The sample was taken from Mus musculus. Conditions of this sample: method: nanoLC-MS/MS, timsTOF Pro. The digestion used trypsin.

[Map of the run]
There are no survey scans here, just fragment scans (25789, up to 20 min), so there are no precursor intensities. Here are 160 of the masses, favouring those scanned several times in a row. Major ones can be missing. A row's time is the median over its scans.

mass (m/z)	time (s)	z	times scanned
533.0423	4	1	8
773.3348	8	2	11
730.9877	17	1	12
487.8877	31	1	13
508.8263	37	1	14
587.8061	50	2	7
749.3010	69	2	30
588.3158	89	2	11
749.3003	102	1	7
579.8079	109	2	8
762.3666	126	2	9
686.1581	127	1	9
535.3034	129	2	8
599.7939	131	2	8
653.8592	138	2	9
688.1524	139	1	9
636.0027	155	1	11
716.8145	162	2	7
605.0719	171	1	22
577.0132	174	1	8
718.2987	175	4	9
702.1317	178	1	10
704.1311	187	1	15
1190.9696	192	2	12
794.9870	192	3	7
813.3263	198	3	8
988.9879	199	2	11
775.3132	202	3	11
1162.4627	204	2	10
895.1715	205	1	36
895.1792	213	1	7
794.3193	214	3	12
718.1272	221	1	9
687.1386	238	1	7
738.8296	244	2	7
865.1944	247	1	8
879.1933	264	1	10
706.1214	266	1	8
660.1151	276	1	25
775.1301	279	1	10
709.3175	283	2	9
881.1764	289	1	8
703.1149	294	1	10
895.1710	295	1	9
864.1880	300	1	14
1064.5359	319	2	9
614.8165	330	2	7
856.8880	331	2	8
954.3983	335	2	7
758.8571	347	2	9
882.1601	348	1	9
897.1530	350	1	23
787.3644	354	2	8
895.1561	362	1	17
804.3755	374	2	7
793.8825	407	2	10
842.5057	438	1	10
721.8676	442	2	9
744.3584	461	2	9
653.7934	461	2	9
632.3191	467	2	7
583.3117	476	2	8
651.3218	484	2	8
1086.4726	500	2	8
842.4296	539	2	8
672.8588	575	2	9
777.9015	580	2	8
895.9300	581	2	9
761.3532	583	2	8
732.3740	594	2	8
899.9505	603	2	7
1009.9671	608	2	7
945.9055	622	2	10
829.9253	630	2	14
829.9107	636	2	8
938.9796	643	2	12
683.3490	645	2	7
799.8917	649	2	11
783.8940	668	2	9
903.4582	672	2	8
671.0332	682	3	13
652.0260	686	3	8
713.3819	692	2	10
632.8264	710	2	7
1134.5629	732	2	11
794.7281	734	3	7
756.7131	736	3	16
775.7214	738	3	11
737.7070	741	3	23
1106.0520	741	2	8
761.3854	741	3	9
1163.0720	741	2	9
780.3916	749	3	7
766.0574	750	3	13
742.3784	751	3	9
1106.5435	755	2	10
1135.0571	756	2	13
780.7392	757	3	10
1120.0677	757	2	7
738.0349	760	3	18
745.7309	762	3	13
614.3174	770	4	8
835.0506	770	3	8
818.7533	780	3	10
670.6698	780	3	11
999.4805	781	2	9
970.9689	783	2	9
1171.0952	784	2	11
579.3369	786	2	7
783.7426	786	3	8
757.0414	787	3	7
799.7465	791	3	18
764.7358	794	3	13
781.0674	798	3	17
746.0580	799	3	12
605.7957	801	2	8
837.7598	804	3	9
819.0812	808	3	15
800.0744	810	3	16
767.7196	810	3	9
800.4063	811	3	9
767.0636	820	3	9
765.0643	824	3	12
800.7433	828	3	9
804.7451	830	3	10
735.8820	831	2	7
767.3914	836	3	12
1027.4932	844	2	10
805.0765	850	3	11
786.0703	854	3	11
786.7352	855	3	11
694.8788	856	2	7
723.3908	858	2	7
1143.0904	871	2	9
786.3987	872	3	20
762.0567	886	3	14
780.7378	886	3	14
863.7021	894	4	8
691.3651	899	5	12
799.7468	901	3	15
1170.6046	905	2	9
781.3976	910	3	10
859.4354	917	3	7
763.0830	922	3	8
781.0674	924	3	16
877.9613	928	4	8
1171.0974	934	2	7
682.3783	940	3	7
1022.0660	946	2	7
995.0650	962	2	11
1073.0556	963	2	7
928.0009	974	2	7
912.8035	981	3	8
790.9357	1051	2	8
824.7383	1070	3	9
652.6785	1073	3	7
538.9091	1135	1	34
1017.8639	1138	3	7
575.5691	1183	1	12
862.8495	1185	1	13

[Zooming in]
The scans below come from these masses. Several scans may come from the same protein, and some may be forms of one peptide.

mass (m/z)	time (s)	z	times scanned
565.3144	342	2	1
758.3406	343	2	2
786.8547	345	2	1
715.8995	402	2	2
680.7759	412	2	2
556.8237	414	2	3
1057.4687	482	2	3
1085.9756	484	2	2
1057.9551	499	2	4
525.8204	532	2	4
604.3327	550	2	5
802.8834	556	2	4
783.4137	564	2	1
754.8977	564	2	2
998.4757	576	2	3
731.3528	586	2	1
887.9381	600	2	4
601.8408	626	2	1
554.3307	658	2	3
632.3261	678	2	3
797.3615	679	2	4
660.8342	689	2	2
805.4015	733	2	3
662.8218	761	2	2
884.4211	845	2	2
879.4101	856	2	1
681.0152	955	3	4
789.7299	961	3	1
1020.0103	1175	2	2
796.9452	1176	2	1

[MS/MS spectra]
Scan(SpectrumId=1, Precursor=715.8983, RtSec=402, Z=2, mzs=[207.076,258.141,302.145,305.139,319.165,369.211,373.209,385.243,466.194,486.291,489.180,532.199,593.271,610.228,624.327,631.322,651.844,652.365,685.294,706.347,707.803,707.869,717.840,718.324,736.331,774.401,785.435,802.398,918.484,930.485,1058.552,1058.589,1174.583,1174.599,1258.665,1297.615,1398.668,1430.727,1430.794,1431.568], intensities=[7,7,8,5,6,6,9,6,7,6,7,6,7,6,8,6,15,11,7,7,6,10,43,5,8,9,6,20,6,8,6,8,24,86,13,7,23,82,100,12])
Fragment annotation: 373.209 = y3+ +PEK | 486.291 = y4+ +L | 785.435 = y7+ +LEG | 1174.599 = y10+ +PEY | 651.844 = y11++ +K | 1058.589 = b9+ | 258.141 = y2-H2O+ | 930.485 = y8-H2O+ | 1430.794 = parent+
Best candidate: KKPEYLEGLPEK 0.90
From: Glutathione S-transferase Mu 2 (Gstm2, P15626)

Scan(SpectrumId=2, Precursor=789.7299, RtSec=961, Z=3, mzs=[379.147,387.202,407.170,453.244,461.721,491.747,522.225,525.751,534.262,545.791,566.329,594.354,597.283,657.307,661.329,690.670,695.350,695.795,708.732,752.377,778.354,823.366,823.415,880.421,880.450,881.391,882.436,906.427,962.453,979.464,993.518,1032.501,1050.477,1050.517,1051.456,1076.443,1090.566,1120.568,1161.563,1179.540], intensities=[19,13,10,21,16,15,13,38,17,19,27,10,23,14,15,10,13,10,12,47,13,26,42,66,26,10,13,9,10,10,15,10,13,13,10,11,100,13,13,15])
Fragment annotation: 695.350 = y6+ | 752.377 = y7+ +G | 823.415 = y8+ +A | 880.421 = y9+ +G | 993.518 = y10+ +L | 1090.566 = y11+ +P | 545.791 = y11++ | 823.366 = b8+ | 979.464 = b10+ +VG | 1050.517 = b11+ +A | 407.170 = b3-H2O+ | 962.453 = b10-NH3+ | 1032.501 = b11-H2O+
Best candidate: NFYGGNGIVGAQVPLGAGVAFAC[Carbamidomethyl]K 0.90
From: Pyruvate dehydrogenase E1 component subunit alpha, testis-specific form, mitochondrial (Pdha2, P35487)

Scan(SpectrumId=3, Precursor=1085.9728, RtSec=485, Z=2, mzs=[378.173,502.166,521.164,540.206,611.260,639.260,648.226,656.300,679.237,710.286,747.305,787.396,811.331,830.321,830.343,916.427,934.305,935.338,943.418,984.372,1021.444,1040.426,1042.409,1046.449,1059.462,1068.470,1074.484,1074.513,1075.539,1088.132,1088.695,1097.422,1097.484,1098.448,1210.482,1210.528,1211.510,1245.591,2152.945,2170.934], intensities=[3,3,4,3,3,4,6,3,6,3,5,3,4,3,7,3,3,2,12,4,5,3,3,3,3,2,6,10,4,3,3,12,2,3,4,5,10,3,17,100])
Fragment annotation: 378.173 = y3+ +C[Carbamidomethyl]AK | 639.260 = y5+ +TC[Carbamidomethyl] | 710.286 = y6+ +A | 811.331 = y7+ +T | 1040.426 = y10+ +GGD | 1097.422 = y11+ +G | 1210.528 = y12+ +I | 648.226 = b6+ | 747.305 = b7+ +V | 1074.513 = b10+ +TII | 1245.591 = b13+ +GGG | 540.206 = y11-H2O++ | 830.343 = b8-H2O+ | 943.418 = b9-H2O+ | 2170.934 = parent+
Best candidate: [Carbamidomethyl]-ATSNGC[Carbamidomethyl]VTIIGGGDTATC[Carbamidomethyl]C[Carbamidomethyl]AK 0.40; anything else 0.60
From: Phosphoglycerate kinase 2 (Pgk2, P09041), if the peptide is right

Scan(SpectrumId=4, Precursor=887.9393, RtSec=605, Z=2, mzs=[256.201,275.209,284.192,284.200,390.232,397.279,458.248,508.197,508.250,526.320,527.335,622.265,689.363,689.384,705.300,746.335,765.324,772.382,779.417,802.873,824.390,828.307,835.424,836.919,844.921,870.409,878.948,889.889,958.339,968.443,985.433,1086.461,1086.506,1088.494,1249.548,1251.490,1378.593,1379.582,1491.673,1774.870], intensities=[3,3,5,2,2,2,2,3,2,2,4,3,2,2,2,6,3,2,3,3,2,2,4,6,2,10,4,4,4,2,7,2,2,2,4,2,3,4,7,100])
Fragment annotation: 275.209 = y2+ +KK | 390.232 = y3+ +D | 870.409 = y7+ | 985.433 = y8+ +D | 1086.506 = y9+ +T | 1249.548 = y10+ +Y | 1378.593 = y11+ +E | 1491.673 = y12+ +L | 746.335 = y12++ | 802.873 = y13++ +L | 284.200 = b2+ +[Carbamidomethyl]-LL | 397.279 = b3+ +L | 526.320 = b4+ +E | 689.384 = b5+ +Y | 256.201 = a2+ | 878.948 = parent-H2O++ | 1774.870 = parent+
Best candidate: [Carbamidomethyl]-LLLEYTDTSYEDKK 0.85; anything else 0.15
From: Glutathione S-transferase Mu 2 (Gstm2, P15626)

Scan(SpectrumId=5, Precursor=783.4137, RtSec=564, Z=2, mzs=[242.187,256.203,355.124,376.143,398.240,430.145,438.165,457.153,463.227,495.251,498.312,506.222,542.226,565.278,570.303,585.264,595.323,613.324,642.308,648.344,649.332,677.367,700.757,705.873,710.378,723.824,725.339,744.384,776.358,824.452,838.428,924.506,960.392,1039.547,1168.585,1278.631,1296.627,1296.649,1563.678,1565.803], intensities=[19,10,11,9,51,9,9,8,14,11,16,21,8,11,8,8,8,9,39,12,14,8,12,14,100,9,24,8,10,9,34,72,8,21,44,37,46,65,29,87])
Fragment annotation: 498.312 = y4+ | 613.324 = y5+ +D | 710.378 = y6+ +P | 924.506 = y8+ +TL | 1039.547 = y9+ +D | 1168.585 = y10+ +E | 1296.649 = y11+ +Q | 398.240 = b3+ +[Carbamidomethyl]-VLQ | 642.308 = b5+ +ED | 595.323 = y5-H2O+ | 1278.631 = y11-H2O+ | 725.339 = b6-H2O+ | 838.428 = b7-H2O+ | 242.187 = a2+ | 463.227 = int. PDLH
Best candidate: [Carbamidomethyl]-VLQEDTLPDLHTK 0.75; anything else 0.25
From: Basigin (Bsg, P18572), if the peptide is right

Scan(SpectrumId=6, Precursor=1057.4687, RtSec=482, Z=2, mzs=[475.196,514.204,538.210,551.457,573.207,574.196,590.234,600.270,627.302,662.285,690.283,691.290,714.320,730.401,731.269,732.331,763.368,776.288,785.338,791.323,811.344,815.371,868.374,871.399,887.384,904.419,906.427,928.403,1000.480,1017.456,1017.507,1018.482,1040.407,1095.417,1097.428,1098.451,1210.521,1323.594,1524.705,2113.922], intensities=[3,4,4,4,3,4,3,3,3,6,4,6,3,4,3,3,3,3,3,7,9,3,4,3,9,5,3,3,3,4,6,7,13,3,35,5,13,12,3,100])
Fragment annotation: 538.210 = y4+ | 811.344 = y7+ +TAT | 1040.407 = y10+ +GGD | 1097.428 = y11+ +G | 1210.521 = y12+ +I | 1323.594 = y13+ +I | 690.283 = b7+ | 791.323 = b8+ +T | 904.419 = b9+ +I | 1017.507 = b10+ +I | 573.207 = b6-H2O+ | 574.196 = b6-NH3+ | 887.384 = b9-NH3+ | 1000.480 = b10-NH3+ | 662.285 = a7+ | 2113.922 = parent+
Best candidate: ATSNGC[Carbamidomethyl]VTIIGGGDTATC[Carbamidomethyl]C[Carbamidomethyl]AK 0.90
From: Phosphoglycerate kinase 2 (Pgk2, P09041)

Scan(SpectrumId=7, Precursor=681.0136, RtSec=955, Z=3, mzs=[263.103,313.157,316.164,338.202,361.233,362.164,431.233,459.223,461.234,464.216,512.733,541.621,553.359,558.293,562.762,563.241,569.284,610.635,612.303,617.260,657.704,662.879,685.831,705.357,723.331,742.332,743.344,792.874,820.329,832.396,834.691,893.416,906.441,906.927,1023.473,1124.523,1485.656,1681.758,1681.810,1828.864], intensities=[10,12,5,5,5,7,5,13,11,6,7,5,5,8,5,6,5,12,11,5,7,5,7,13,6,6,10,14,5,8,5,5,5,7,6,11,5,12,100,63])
Fragment annotation: 461.234 = y4+ | 723.331 = y6+ +FD | 362.164 = y6++ | 1023.473 = y9+ +GDK | 1124.523 = y10+ +T | 562.762 = y10++ | 612.303 = y11++ +V | 685.831 = y12++ +F | 743.344 = y13++ +D | 792.874 = y14++ +V | 1681.810 = y15+ +P | 1828.864 = y16+ +F | 832.396 = y15-H2O++ | 906.441 = y16-NH3++ | 263.103 = int. DF | 459.223 = int. FPVD | 558.293 = int. PVDFV
Best candidate: IVFPVDFVTGDKFDENAK 0.99
From: Phosphoglycerate kinase 2 (Pgk2, P09041)

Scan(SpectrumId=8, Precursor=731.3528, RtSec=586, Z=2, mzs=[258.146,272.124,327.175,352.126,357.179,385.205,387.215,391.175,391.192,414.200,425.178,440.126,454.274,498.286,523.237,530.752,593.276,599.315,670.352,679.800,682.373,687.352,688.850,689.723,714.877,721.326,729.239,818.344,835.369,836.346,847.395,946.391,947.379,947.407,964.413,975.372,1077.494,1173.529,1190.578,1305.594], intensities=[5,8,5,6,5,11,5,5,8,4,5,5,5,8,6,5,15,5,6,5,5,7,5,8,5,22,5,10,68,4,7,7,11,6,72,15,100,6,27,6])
Fragment annotation: 391.192 = y3+ +DTR | 593.276 = y5+ +AM | 721.326 = y6+ +Q | 835.369 = y7+ +N | 964.413 = y8+ +E | 1077.494 = y9+ +L | 1190.578 = y10+ +I | 1305.594 = y11+ +D | 272.124 = b2+ +[Carbamidomethyl]-VD | 385.205 = b3+ +I | 498.286 = b4+ +L | 818.344 = y7-NH3+ | 946.391 = y8-H2O+ | 947.379 = y8-NH3+
Best candidate: [Carbamidomethyl]-VDILENQAMDTR 0.85; anything else 0.15
From: Glutathione S-transferase Mu 2 (Gstm2, P15626)

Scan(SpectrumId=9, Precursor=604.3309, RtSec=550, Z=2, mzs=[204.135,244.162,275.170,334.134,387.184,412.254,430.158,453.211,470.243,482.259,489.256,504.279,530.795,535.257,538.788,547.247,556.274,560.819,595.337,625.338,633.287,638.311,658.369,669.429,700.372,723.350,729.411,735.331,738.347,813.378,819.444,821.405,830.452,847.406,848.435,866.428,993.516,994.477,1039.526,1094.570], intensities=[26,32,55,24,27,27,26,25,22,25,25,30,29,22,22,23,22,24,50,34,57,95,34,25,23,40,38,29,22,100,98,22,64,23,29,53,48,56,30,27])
Fragment annotation: 244.162 = y2+ +PK | 658.369 = y6+ | 729.411 = y7+ +A | 830.452 = y8+ +T | 993.516 = y9+ +Y | 1094.570 = y10+ +T | 412.254 = y4-H2O+ | 538.788 = y10-H2O++ | 847.406 = b8-H2O+ | 387.184 = int. AEVS
Best candidate: LTYTAEVSVPK 0.99
From: Leukotriene A-4 hydrolase (Lta4h, P24527)

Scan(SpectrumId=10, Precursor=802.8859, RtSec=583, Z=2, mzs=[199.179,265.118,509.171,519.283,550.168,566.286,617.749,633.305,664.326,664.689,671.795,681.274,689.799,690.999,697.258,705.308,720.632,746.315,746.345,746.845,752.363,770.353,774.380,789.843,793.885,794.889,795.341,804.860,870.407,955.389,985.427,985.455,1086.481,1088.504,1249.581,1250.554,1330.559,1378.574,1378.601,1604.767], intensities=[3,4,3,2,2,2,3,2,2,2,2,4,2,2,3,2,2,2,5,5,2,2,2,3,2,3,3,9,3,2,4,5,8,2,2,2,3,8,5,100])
Relative to scan 4, this peptide measures about 170.11 Da lighter. The peaks in common include scan 4's y7+, y8+, y11+ and y12++. Moved by the same mass: that scan's b5+ to 519.283 (b4+ here).
Fragment annotation: 870.407 = y7+ | 985.455 = y8+ +D | 1249.581 = y10+ +YT | 1378.601 = y11+ +E | 689.799 = y11++ | 746.345 = y12++ +L | 519.283 = b4+ | 1086.481 = b9+ | 1330.559 = b11+ +ED | 664.326 = y5-H2O+ | 199.179 = a2+ | 793.885 = parent-H2O++ | 1604.767 = parent+ | 746.845 = y12++ 13C
Best candidate: LLEYTDTSYEDKK 0.99
From: Glutathione S-transferase Mu 2 (Gstm2, P15626)

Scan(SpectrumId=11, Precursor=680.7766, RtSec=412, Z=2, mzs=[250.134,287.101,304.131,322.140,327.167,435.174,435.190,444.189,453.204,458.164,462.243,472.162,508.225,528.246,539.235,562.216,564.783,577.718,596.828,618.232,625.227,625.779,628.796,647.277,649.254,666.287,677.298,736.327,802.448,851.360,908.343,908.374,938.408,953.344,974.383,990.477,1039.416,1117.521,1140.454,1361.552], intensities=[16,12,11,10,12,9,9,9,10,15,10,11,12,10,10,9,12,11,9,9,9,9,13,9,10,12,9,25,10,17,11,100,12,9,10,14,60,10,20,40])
Fragment annotation: 453.204 = y3+ +YDR | 736.327 = y6+ +APD | 851.360 = y7+ +D | 908.374 = y8+ +G | 1039.416 = y9+ +M | 1140.454 = y10+ +T | 322.140 = b2+ +[Carbamidomethyl]-YT | 625.227 = b5+ +MGD | 908.343 = b8+ +APD | 647.277 = y5-H2O+ | 562.216 = y10-NH3++ | 304.131 = b2-H2O+ | 435.174 = b3-H2O+
Best candidate: [Carbamidomethyl]-YTMGDAPDYDR 0.85; anything else 0.15
From: Glutathione S-transferase Mu 2 (Gstm2, P15626) (or a close relative)

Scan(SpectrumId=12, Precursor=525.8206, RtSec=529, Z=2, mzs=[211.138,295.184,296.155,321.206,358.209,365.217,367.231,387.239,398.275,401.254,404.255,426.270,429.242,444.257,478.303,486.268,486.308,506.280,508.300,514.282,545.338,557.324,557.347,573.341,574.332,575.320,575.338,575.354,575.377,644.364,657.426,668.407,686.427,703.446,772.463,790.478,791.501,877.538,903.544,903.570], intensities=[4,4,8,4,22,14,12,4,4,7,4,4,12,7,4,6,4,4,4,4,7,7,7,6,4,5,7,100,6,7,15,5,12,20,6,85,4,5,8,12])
Fragment annotation: 365.217 = y3+ +FAK | 478.303 = y4+ +I | 575.354 = y5+ +P | 703.446 = y6+ +K | 790.478 = y7+ +S | 903.570 = y8+ +L | 573.341 = b5+ | 686.427 = b6+ +I | 772.463 = y7-H2O+ | 387.239 = y7-NH3++ | 668.407 = b6-H2O+ | 444.257 = b8-NH3++ | 358.209 = int. PIF | 426.270 = int. LSKP | 486.308 = int. KPIF
Best candidate: FLSKPIFAK 0.99
From: Glutathione S-transferase Mu 2 (Gstm2, P15626)

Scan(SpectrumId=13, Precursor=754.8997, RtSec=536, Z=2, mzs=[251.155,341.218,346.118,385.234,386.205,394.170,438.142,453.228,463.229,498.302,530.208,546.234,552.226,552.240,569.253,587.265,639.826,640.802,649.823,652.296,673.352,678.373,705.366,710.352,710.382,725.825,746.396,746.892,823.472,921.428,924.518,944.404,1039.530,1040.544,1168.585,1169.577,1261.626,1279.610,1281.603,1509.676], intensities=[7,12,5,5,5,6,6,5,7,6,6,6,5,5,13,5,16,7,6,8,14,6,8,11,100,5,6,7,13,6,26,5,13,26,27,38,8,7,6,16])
Fragment annotation: 498.302 = y4+ | 710.382 = y6+ +PD | 823.472 = y7+ +L | 924.518 = y8+ +T | 1039.530 = y9+ +D | 1168.585 = y10+ +E | 705.366 = y12++ +LQ | 341.218 = b3+ +VLQ | 1261.626 = b11+ | 1279.610 = y11-NH3+ | 639.826 = y11-H2O++ | 453.228 = b4-NH3+ | 746.396 = parent-NH3++ | 463.229 = int. PDLH | 746.892 = parent-NH3++ 13C
Best candidate: VLQEDTLPDLHTK 0.99
From: Basigin (Bsg, P18572)

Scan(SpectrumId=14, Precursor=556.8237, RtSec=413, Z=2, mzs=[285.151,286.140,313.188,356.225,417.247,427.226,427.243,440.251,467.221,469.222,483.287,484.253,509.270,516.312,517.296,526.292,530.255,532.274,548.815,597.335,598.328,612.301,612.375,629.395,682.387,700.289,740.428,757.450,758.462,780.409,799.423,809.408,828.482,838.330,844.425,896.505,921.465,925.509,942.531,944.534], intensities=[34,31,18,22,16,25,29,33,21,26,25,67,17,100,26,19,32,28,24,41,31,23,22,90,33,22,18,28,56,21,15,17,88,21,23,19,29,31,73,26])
Fragment annotation: 417.247 = y4+ | 516.312 = y5+ +V | 629.395 = y6+ +I | 757.450 = y7+ +Q | 828.482 = y8+ +A | 942.531 = y9+ +N | 285.151 = b2+ +[Carbamidomethyl]-IN | 484.253 = b4+ +AQ | 597.335 = b5+ +I | 612.375 = y6-NH3+ | 740.428 = y7-NH3+ | 925.509 = y9-NH3+ | 467.221 = b4-NH3+ | 427.226 = int. NAQI
Best candidate: [Carbamidomethyl]-INAQIVAQAK 0.85; anything else 0.15
From: Phosphoglycerate kinase 2 (Pgk2, P09041)

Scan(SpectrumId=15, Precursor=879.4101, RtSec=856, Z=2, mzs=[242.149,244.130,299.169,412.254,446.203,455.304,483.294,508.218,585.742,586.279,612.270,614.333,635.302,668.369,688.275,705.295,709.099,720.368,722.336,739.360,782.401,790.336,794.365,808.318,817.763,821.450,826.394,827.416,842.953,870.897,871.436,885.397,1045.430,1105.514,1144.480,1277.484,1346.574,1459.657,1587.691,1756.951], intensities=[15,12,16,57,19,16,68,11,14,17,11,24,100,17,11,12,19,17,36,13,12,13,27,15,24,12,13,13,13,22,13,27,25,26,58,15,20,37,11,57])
Fragment annotation: 635.302 = y5+ | 722.336 = y6+ +S | 885.397 = y7+ +Y | 1045.430 = y8+ +C[Carbamidomethyl] | 1144.480 = y9+ +V | 1346.574 = y11+ +AM | 1459.657 = y12+ +L | 1587.691 = y13+ +Q | 794.365 = y13++ | 299.169 = b2+ +[Carbamidomethyl]-IQ | 412.254 = b3+ +L | 483.294 = b4+ +A | 614.333 = b5+ +M | 1105.514 = b9-H2O+ | 870.897 = parent-NH3++ | 242.149 = int. QL
Best candidate: [Carbamidomethyl]-IQLAMVC[Carbamidomethyl]YSPDFEK 0.90
From: Glutathione S-transferase Mu 2 (Gstm2, P15626)

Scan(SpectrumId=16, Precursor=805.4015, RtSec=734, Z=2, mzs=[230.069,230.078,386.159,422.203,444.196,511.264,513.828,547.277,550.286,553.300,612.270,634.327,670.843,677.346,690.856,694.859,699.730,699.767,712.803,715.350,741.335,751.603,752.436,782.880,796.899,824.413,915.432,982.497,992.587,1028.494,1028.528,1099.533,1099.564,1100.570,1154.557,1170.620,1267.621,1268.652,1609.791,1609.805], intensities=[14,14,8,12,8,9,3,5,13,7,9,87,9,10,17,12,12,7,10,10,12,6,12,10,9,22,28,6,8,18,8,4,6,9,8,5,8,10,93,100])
Fragment annotation: 444.196 = y3+ +C[Carbamidomethyl]HK | 715.350 = y6+ +SIA | 915.432 = y8+ +EA | 1028.528 = y9+ +L | 1099.564 = y10+ +A | 550.286 = y10++ | 1267.621 = y12+ +PA | 634.327 = y12++ | 690.856 = y13++ +L | 230.078 = b2+ +[Carbamidomethyl]-GD | 824.413 = b8+ | 982.497 = b10+ +AS | 422.203 = b4-H2O+ | 796.899 = parent-NH3++ | 1609.805 = parent+ | 553.300 = int. PAALEA
Best candidate: [Carbamidomethyl]-GDLPAALEASIAC[Carbamidomethyl]HK 0.40; GD[Carbamidomethyl]LPAALEASIAC[Carbamidomethyl]HK 0.25; anything else 0.35
From: Leucine-rich PPR motif-containing protein, mitochondrial (Lrpprc, Q6PB66), if the peptide is right

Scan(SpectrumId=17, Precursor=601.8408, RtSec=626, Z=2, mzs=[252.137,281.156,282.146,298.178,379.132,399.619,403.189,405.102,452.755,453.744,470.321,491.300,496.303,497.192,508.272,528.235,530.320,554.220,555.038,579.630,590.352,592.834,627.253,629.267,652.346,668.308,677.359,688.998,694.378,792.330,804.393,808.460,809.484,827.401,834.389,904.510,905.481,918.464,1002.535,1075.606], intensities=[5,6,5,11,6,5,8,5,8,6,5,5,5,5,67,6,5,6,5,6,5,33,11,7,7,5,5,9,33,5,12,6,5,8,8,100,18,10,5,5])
Fragment annotation: 508.272 = y4+ | 694.378 = y6+ +SV | 904.510 = y8+ +PI | 452.755 = y8++ | 677.359 = y6-NH3+ | 281.156 = b3-H2O+ | 282.146 = b3-NH3+ | 491.300 = b5-H2O+ | 592.834 = parent-H2O++ | 298.178 = int. PIS
Best candidate: QAVPISVPTYK 0.90
From: Sorting nexin-27 (Snx27, Q3UHD6)

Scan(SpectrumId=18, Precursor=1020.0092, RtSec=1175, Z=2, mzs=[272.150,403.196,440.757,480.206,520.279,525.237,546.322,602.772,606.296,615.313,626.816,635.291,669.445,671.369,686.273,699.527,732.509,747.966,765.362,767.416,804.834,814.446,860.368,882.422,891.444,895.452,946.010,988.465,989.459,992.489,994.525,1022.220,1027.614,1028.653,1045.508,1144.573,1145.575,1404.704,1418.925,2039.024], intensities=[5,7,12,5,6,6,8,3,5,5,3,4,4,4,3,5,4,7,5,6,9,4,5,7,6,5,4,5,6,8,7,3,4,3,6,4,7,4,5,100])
Fragment annotation: 767.416 = y6+ | 1045.508 = y8+ +YD | 1144.573 = y9+ +V | 891.444 = y14++ | 520.279 = b4+ | 895.452 = b7+ +DFL | 994.525 = b8+ +V | 403.196 = b3-H2O+ | 2039.024 = parent+
Best candidate: [Carbamidomethyl]-VTYVDFLVYDVLDQHR 0.40; anything else 0.60
From: Glutathione S-transferase Mu 2 (Gstm2, P15626), if the peptide is right

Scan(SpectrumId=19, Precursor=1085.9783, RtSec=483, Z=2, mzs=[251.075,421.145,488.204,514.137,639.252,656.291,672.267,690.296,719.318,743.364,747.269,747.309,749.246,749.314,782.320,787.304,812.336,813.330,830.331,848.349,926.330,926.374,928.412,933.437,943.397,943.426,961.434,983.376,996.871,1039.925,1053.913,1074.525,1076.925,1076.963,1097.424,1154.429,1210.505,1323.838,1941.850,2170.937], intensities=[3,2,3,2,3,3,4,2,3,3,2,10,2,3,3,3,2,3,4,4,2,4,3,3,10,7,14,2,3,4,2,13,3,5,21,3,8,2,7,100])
Fragment annotation: 639.252 = y5+ | 926.374 = y8+ +DTA | 983.376 = y9+ +G | 1097.424 = y11+ +GG | 1210.505 = y12+ +I | 1941.850 = y19+ | 488.204 = b5+ | 747.309 = b7+ +C[Carbamidomethyl]V | 848.349 = b8+ +T | 961.434 = b9+ +I | 1074.525 = b10+ +I | 830.331 = b8-H2O+ | 943.426 = b9-H2O+ | 933.437 = a9+ | 1076.963 = parent-H2O++ | 2170.937 = parent+
Best candidate: [Carbamidomethyl]-ATSNGC[Carbamidomethyl]VTIIGGGDTATC[Carbamidomethyl]C[Carbamidomethyl]AK 0.40; anything else 0.60
From: Phosphoglycerate kinase 2 (Pgk2, P09041), if the peptide is right

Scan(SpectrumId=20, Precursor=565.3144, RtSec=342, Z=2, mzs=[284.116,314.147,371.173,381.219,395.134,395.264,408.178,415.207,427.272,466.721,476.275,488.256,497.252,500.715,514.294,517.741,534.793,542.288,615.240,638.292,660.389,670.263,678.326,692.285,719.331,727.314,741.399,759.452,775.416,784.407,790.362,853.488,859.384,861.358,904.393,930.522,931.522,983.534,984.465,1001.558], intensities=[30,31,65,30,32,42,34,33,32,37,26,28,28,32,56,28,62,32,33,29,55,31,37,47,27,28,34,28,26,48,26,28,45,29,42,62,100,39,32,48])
Fragment annotation: 660.389 = y6+ | 759.452 = y7+ +V | 930.522 = y9+ +NG | 1001.558 = y10+ +A | 314.147 = b3+ +[Carbamidomethyl]-AAN | 371.173 = b4+ +G | 983.534 = b10+
Best candidate: [Carbamidomethyl]-AANGVVLATEK 0.90
From: Proteasome subunit alpha type-2 (Psma2, P49722)

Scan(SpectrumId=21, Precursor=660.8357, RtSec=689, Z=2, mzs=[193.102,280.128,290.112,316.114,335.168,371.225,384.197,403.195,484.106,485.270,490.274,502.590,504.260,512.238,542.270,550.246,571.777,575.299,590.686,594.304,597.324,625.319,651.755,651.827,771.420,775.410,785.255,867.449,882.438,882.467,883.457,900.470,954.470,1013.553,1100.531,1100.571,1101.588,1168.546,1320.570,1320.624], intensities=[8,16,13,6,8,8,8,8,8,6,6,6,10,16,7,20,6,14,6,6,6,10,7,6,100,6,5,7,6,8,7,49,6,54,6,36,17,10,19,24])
Fragment annotation: 504.260 = y4+ | 575.299 = y5+ +A | 771.420 = y7+ +PV | 900.470 = y8+ +E | 1013.553 = y9+ +L | 1100.571 = y10+ +S | 550.246 = b4+ | 371.225 = y3-H2O+ | 882.438 = y8-H2O+ | 542.270 = y10-NH3++ | 290.112 = b2-H2O+ | 403.195 = b3-H2O+ | 280.128 = a2+ | 651.827 = parent-H2O++ | 316.114 = int. ADE
Best candidate: [Carbamidomethyl]-YSLEPVADELK 0.85; anything else 0.15
From: Phosphoglycerate kinase 2 (Pgk2, P09041)

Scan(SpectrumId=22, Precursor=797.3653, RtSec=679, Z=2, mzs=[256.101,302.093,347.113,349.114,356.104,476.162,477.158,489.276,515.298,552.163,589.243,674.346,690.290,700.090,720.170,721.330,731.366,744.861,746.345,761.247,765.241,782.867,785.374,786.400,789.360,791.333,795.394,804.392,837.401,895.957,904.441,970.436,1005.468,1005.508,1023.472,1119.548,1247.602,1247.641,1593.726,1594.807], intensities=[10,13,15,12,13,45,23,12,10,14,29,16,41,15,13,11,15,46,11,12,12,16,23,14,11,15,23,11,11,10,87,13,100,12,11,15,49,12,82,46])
Fragment annotation: 674.346 = y6+ | 904.441 = y8+ +TE | 1005.468 = y9+ +T | 1247.602 = y11+ +EL | 347.113 = b2+ +C[Carbamidomethyl]W | 476.162 = b3+ +E | 589.243 = b4+ +L | 690.290 = b5+ +T | 791.333 = b6+ +T | 785.374 = y7-H2O+ | 1593.726 = parent+
Best candidate: C[Carbamidomethyl]WELTTEGEEIAR 0.99
From: Phenylalanine--tRNA ligase alpha subunit (Farsa, Q8C0C7)

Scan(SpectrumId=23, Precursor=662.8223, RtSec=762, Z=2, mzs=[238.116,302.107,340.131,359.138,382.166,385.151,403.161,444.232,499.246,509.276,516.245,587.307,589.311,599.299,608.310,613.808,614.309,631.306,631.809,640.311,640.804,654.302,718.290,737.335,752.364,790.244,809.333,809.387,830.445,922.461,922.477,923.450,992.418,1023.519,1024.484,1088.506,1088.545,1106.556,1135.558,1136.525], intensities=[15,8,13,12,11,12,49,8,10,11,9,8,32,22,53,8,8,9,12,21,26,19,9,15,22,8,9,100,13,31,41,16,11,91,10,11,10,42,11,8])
Fragment annotation: 589.311 = y4+ | 752.364 = y5+ +Y | 809.387 = y6+ +G | 922.477 = y7+ +L | 1023.519 = y8+ +T | 403.161 = b3+ +[Carbamidomethyl]-PM[Oxidation]T | 516.245 = b4+ +L | 1106.556 = y9-CH4SO+ | 238.116 = b2-CH4SO+ | 385.151 = b3-H2O+ | 654.302 = parent-NH3++
Best candidate: [Carbamidomethyl]-PM[Oxidation]TLGYWDIR 0.85; anything else 0.15
From: Glutathione S-transferase Mu 2 (Gstm2, P15626) (or a close relative)

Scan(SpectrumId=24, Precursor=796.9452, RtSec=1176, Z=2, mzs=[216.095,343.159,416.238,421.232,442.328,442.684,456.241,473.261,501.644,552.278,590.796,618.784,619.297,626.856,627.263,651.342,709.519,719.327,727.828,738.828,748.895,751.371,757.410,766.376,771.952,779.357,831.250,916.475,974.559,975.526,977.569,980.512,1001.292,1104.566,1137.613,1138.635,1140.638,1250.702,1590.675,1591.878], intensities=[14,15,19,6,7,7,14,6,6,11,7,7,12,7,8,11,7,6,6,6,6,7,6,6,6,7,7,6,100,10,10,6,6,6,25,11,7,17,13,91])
Fragment annotation: 552.278 = y4+ | 651.342 = y5+ +V | 974.559 = y8+ +PIL | 1137.613 = y9+ +Y | 1250.702 = y10+ +I | 343.159 = b3+ +[Carbamidomethyl]-DAV | 456.241 = b4+ +I | 619.297 = b5+ +Y | 216.095 = a2+
Best candidate: [Carbamidomethyl]-DAVIYPILVEFTR 0.30; D[Carbamidomethyl]AVIYPILVEFTR 0.05; anything else 0.65
From: Hypoxia up-regulated protein 1 (Hyou1, Q9JKR6), if the peptide is right

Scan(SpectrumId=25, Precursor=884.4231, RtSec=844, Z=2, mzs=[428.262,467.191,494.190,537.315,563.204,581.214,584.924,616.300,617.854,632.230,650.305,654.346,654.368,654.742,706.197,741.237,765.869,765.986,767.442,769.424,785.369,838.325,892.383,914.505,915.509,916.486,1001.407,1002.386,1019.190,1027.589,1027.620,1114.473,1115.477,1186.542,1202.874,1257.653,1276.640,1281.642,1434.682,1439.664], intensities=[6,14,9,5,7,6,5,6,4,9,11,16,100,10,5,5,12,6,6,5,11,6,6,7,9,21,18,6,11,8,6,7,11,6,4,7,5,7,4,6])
Fragment annotation: 428.262 = y4+ | 654.346 = y6+ +PE | 767.442 = y7+ +L | 914.505 = y8+ +F | 1027.589 = y9+ +I | 494.190 = b4+ | 581.214 = b5+ +S | 741.237 = b6+ +C[Carbamidomethyl] | 1001.407 = b8+ +IF | 1114.473 = b9+ +L | 1257.653 = y11-NH3+ | 563.204 = b5-H2O+
Best candidate: [Carbamidomethyl]-SGEYSC[Carbamidomethyl]IFLPEPVGR 0.60; SGE[Carbamidomethyl]YSC[Carbamidomethyl]IFLPEPVGR 0.05; anything else 0.35
From: Basigin (Bsg, P18572), if the peptide is right

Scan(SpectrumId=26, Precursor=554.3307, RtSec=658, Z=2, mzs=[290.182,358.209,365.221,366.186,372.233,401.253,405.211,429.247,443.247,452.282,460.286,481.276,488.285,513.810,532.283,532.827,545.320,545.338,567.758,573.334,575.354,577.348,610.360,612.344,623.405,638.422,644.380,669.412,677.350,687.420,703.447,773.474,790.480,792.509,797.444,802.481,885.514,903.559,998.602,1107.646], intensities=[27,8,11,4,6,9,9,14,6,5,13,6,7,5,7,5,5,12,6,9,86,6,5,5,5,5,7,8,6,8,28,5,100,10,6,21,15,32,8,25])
Relative to scan 12, the neutral mass is about 57.02 Da heavier. Recurring here: scan 12's y3+, y5+, y6+, y7+ and y8+.
Fragment annotation: 365.221 = y3+ +FAK | 575.354 = y5+ +PI | 703.447 = y6+ +K | 790.480 = y7+ +S | 903.559 = y8+ +L | 452.282 = y8++ | 405.211 = b3+ +[Carbamidomethyl]-FLS | 372.233 = b6++ +KPI | 481.276 = b8++ +FA | 460.286 = y4-H2O+ | 612.344 = b5-H2O+ | 290.182 = a2+ | 545.320 = parent-H2O++ | 1107.646 = parent+ | 358.209 = int. PIF | 429.247 = int. PIFA
Best candidate: [Carbamidomethyl]-FLSKPIFAK 0.90
From: Glutathione S-transferase Mu 2 (Gstm2, P15626)

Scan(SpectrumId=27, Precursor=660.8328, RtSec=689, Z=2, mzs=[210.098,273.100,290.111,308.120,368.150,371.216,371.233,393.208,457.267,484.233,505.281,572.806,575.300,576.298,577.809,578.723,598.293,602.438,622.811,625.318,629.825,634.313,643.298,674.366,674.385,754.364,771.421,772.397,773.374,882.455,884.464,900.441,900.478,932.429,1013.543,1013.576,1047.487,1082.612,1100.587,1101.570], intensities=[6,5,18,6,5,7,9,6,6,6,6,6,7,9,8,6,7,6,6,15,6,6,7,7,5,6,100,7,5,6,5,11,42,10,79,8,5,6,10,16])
The same precursor as scan 21 and at about the same time. The peaks in common include scan 21's y5+, y7+, y9+ and y10+.
Fragment annotation: 575.300 = y5+ | 674.366 = y6+ +V | 771.421 = y7+ +P | 1013.543 = y9+ +LE | 1100.587 = y10+ +S | 308.120 = b2+ +[Carbamidomethyl]-YS | 932.429 = b8+ | 882.455 = y8-H2O+ | 290.111 = b2-H2O+ | 393.208 = a3+ | 625.318 = int. PVADEL
Best candidate: [Carbamidomethyl]-YSLEPVADELK 0.85; anything else 0.15
From: Phosphoglycerate kinase 2 (Pgk2, P09041)

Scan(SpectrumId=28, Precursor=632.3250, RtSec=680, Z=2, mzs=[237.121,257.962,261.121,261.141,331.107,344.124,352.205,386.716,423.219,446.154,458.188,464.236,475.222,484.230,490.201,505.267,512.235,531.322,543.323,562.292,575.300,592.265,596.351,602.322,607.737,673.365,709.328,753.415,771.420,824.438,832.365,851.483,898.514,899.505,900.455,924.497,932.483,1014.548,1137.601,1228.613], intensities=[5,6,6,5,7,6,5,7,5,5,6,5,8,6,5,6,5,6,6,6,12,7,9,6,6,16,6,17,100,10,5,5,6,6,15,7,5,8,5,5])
Relative to scan 21, this peptide measures about 57.02 Da lighter. The peaks in common include scan 21's y5+, y7+ and y8+.
Fragment annotation: 575.300 = y5+ | 771.420 = y7+ +PV | 900.455 = y8+ +E | 753.415 = y7-H2O+ | 475.222 = b4-H2O+ | 512.235 = int. PVADE
Best candidate: YSLEPVADELK 0.90
From: Phosphoglycerate kinase 2 (Pgk2, P09041)

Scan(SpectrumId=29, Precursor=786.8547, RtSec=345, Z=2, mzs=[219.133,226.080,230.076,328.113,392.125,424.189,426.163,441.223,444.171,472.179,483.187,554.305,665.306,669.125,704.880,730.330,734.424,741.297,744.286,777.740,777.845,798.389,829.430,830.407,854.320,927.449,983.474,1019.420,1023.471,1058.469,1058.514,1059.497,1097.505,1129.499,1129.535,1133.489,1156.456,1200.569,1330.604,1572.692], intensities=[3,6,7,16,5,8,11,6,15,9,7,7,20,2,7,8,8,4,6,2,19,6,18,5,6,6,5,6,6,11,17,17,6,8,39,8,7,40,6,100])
Fragment annotation: 441.223 = y3+ +HER | 554.305 = y4+ +I | 829.430 = y6+ +QF | 1058.514 = y9+ +GGD | 1129.535 = y10+ +A | 1200.569 = y11+ +A | 665.306 = y12++ +E | 444.171 = b4+ | 744.286 = b8+ | 1019.420 = b10+ +QF | 424.189 = y3-NH3+ | 927.449 = y7-NH3+ | 983.474 = y8-H2O+ | 226.080 = b2-H2O+ | 426.163 = b4-H2O+ | 854.320 = b9-H2O+ | 777.845 = parent-H2O++ | 230.076 = int. GGD
Best candidate: [Carbamidomethyl]-GEEAAGGDQFIHER 0.65; GE[Carbamidomethyl]EAAGGDQFIHER 0.05; anything else 0.30
From: 5-hydroxymethyl-dUMP N-hydrolase (Dnph1, Q80VJ3), if the peptide is right

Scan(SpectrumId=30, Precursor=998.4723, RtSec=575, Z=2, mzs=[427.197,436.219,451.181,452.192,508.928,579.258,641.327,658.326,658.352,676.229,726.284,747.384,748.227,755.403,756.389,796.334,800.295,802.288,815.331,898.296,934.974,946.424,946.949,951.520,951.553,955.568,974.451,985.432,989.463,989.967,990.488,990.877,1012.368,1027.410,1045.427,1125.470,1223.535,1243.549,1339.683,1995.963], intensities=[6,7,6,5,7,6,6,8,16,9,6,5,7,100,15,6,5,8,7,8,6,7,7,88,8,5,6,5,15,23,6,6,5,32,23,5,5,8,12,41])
Fragment annotation: 658.352 = y6+ | 755.403 = y7+ +P | 951.520 = y9+ +PV | 1045.427 = b9+ | 641.327 = y6-NH3+ | 800.295 = b7-H2O+ | 1027.410 = b9-H2O+ | 1125.470 = b10-NH3+ | 1223.535 = b11-H2O+ | 989.463 = parent-H2O++ | 989.967 = parent-NH3++ | 1995.963 = parent+
Best candidate: [Carbamidomethyl]-QATQGDC[Carbamidomethyl]NIPVPPATDVR 0.35; anything else 0.65
From: Diazepam-binding inhibitor-like 5 (Dbil5, O09035), if the peptide is right

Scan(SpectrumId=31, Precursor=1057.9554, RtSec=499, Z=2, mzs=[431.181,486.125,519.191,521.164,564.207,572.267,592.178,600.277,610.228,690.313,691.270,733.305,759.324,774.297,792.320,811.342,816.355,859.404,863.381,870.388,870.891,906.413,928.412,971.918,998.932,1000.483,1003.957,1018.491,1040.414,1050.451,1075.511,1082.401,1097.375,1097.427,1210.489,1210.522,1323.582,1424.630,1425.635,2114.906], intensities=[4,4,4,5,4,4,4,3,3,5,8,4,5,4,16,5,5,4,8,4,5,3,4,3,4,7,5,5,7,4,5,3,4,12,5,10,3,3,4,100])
Against scan 6, the neutral mass is about 0.97 Da heavier. Recurring here: that scan's y7+, y10+, y11+ and y12+. Moved by the same mass: scan 6's b7+ to 691.270, b10+ to 1018.491.
Fragment annotation: 811.342 = y7+ | 1040.414 = y10+ +GGD | 1097.427 = y11+ +G | 1210.522 = y12+ +I | 1424.630 = y14+ +TI | 870.891 = y17++ +GC[Carbamidomethyl]V | 928.412 = y18++ +N[Deamidated] | 971.918 = y19++ +S | 691.270 = b7+ | 792.320 = b8+ +T | 1018.491 = b10+ +II | 1075.511 = b11+ +G | 774.297 = b8-H2O+ | 1000.483 = b10-H2O+ | 2114.906 = parent+ | 1425.635 = y14+ 13C
Best candidate: ATSN[Deamidated]GC[Carbamidomethyl]VTIIGGGDTATC[Carbamidomethyl]C[Carbamidomethyl]AK 0.85; anything else 0.15
From: Phosphoglycerate kinase 2 (Pgk2, P09041)

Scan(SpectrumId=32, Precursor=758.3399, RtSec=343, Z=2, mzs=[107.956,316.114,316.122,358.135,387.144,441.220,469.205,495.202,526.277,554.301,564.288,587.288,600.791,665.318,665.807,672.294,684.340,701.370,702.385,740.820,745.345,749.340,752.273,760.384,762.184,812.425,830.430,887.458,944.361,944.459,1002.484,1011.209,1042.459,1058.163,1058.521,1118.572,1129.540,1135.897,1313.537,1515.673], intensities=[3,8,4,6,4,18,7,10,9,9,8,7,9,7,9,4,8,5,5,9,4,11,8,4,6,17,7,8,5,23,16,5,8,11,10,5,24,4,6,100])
Fragment annotation: 441.220 = y3+ +HER | 554.301 = y4+ +I | 701.370 = y5+ +F | 944.459 = y7+ +DQ | 1129.540 = y10+ +AGG | 600.791 = y11++ +A | 665.318 = y12++ +E | 316.114 = b3+ +GEE | 387.144 = b4+ +A | 684.340 = y5-NH3+ | 944.361 = b10-H2O+ | 749.340 = parent-H2O++ | 1515.673 = parent+ | 358.135 = int. GGDQ | 526.277 = int. QFIH
Best candidate: GEEAAGGDQFIHER 0.99
From: 5-hydroxymethyl-dUMP N-hydrolase (Dnph1, Q80VJ3)

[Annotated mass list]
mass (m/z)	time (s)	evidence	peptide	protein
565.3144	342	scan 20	[Carbamidomethyl]-AANGVVLATEK	Psma2
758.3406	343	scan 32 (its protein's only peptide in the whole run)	GEEAAGGDQFIHER	Dnph1 (rests on one peptide)
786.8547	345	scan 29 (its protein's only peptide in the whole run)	[Carbamidomethyl]-GEEAAGGDQFIHER (uncertain)	Dnph1, if the peptide is right (rests on one peptide)
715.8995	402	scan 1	KKPEYLEGLPEK	Gstm2
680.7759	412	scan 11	[Carbamidomethyl]-YTMGDAPDYDR	Gstm2 (or a close relative)
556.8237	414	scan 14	[Carbamidomethyl]-INAQIVAQAK	Pgk2
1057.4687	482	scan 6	ATSNGC[Carbamidomethyl]VTIIGGGDTATC[Carbamidomethyl]C[Carbamidomethyl]AK	Pgk2
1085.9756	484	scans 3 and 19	[Carbamidomethyl]-ATSNGC[Carbamidomethyl]VTIIGGGDTATC[Carbamidomethyl]C[Carbamidomethyl]AK (only a guess)	Pgk2, if the peptide is right
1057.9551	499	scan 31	ATSN[Deamidated]GC[Carbamidomethyl]VTIIGGGDTATC[Carbamidomethyl]C[Carbamidomethyl]AK	Pgk2
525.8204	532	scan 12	FLSKPIFAK	Gstm2
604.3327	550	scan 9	LTYTAEVSVPK	Lta4h
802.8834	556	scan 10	LLEYTDTSYEDKK	Gstm2
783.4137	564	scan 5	[Carbamidomethyl]-VLQEDTLPDLHTK (uncertain)	Bsg, if the peptide is right
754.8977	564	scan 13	VLQEDTLPDLHTK	Bsg
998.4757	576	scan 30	[Carbamidomethyl]-QATQGDC[Carbamidomethyl]NIPVPPATDVR (only a guess)	Dbil5, if the peptide is right
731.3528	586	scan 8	[Carbamidomethyl]-VDILENQAMDTR	Gstm2
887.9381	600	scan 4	[Carbamidomethyl]-LLLEYTDTSYEDKK	Gstm2
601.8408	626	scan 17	QAVPISVPTYK	Snx27
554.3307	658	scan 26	[Carbamidomethyl]-FLSKPIFAK	Gstm2
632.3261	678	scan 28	YSLEPVADELK	Pgk2
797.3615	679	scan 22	C[Carbamidomethyl]WELTTEGEEIAR	Farsa
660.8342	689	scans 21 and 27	[Carbamidomethyl]-YSLEPVADELK	Pgk2
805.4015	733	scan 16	[Carbamidomethyl]-GDLPAALEASIAC[Carbamidomethyl]HK (only a guess)	Lrpprc, if the peptide is right
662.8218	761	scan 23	[Carbamidomethyl]-PM[Oxidation]TLGYWDIR	Gstm2 (or a close relative)
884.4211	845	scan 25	[Carbamidomethyl]-SGEYSC[Carbamidomethyl]IFLPEPVGR (uncertain)	Bsg, if the peptide is right
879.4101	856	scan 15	[Carbamidomethyl]-IQLAMVC[Carbamidomethyl]YSPDFEK	Gstm2
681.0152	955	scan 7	IVFPVDFVTGDKFDENAK	Pgk2
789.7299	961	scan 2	NFYGGNGIVGAQVPLGAGVAFAC[Carbamidomethyl]K	Pdha2
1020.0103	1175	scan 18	[Carbamidomethyl]-VTYVDFLVYDVLDQHR (only a guess)	Gstm2, if the peptide is right
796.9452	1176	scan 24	[Carbamidomethyl]-DAVIYPILVEFTR (only a guess)	Hyou1, if the peptide is right

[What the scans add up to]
- Scans 1, 4, 8, 10, 11, 12, 15, 23 and 26: 8 peptides of Glutathione S-transferase Mu 2 (Gstm2, P15626). These scans cover residues 2-11, 19-43, 97-134 and 203-211 of its 218 residues. 2 of the peptides could also come from a close relative. Scan 18 may belong here too.
- Scans 6, 7, 14, 21, 27, 28 and 31: 4 peptides of Phosphoglycerate kinase 2 (Pgk2, P09041). These scans cover residues 76-86, 280-297, 323-332 and 362-382 of its 417 residues. Scans 3 and 19 may belong here too.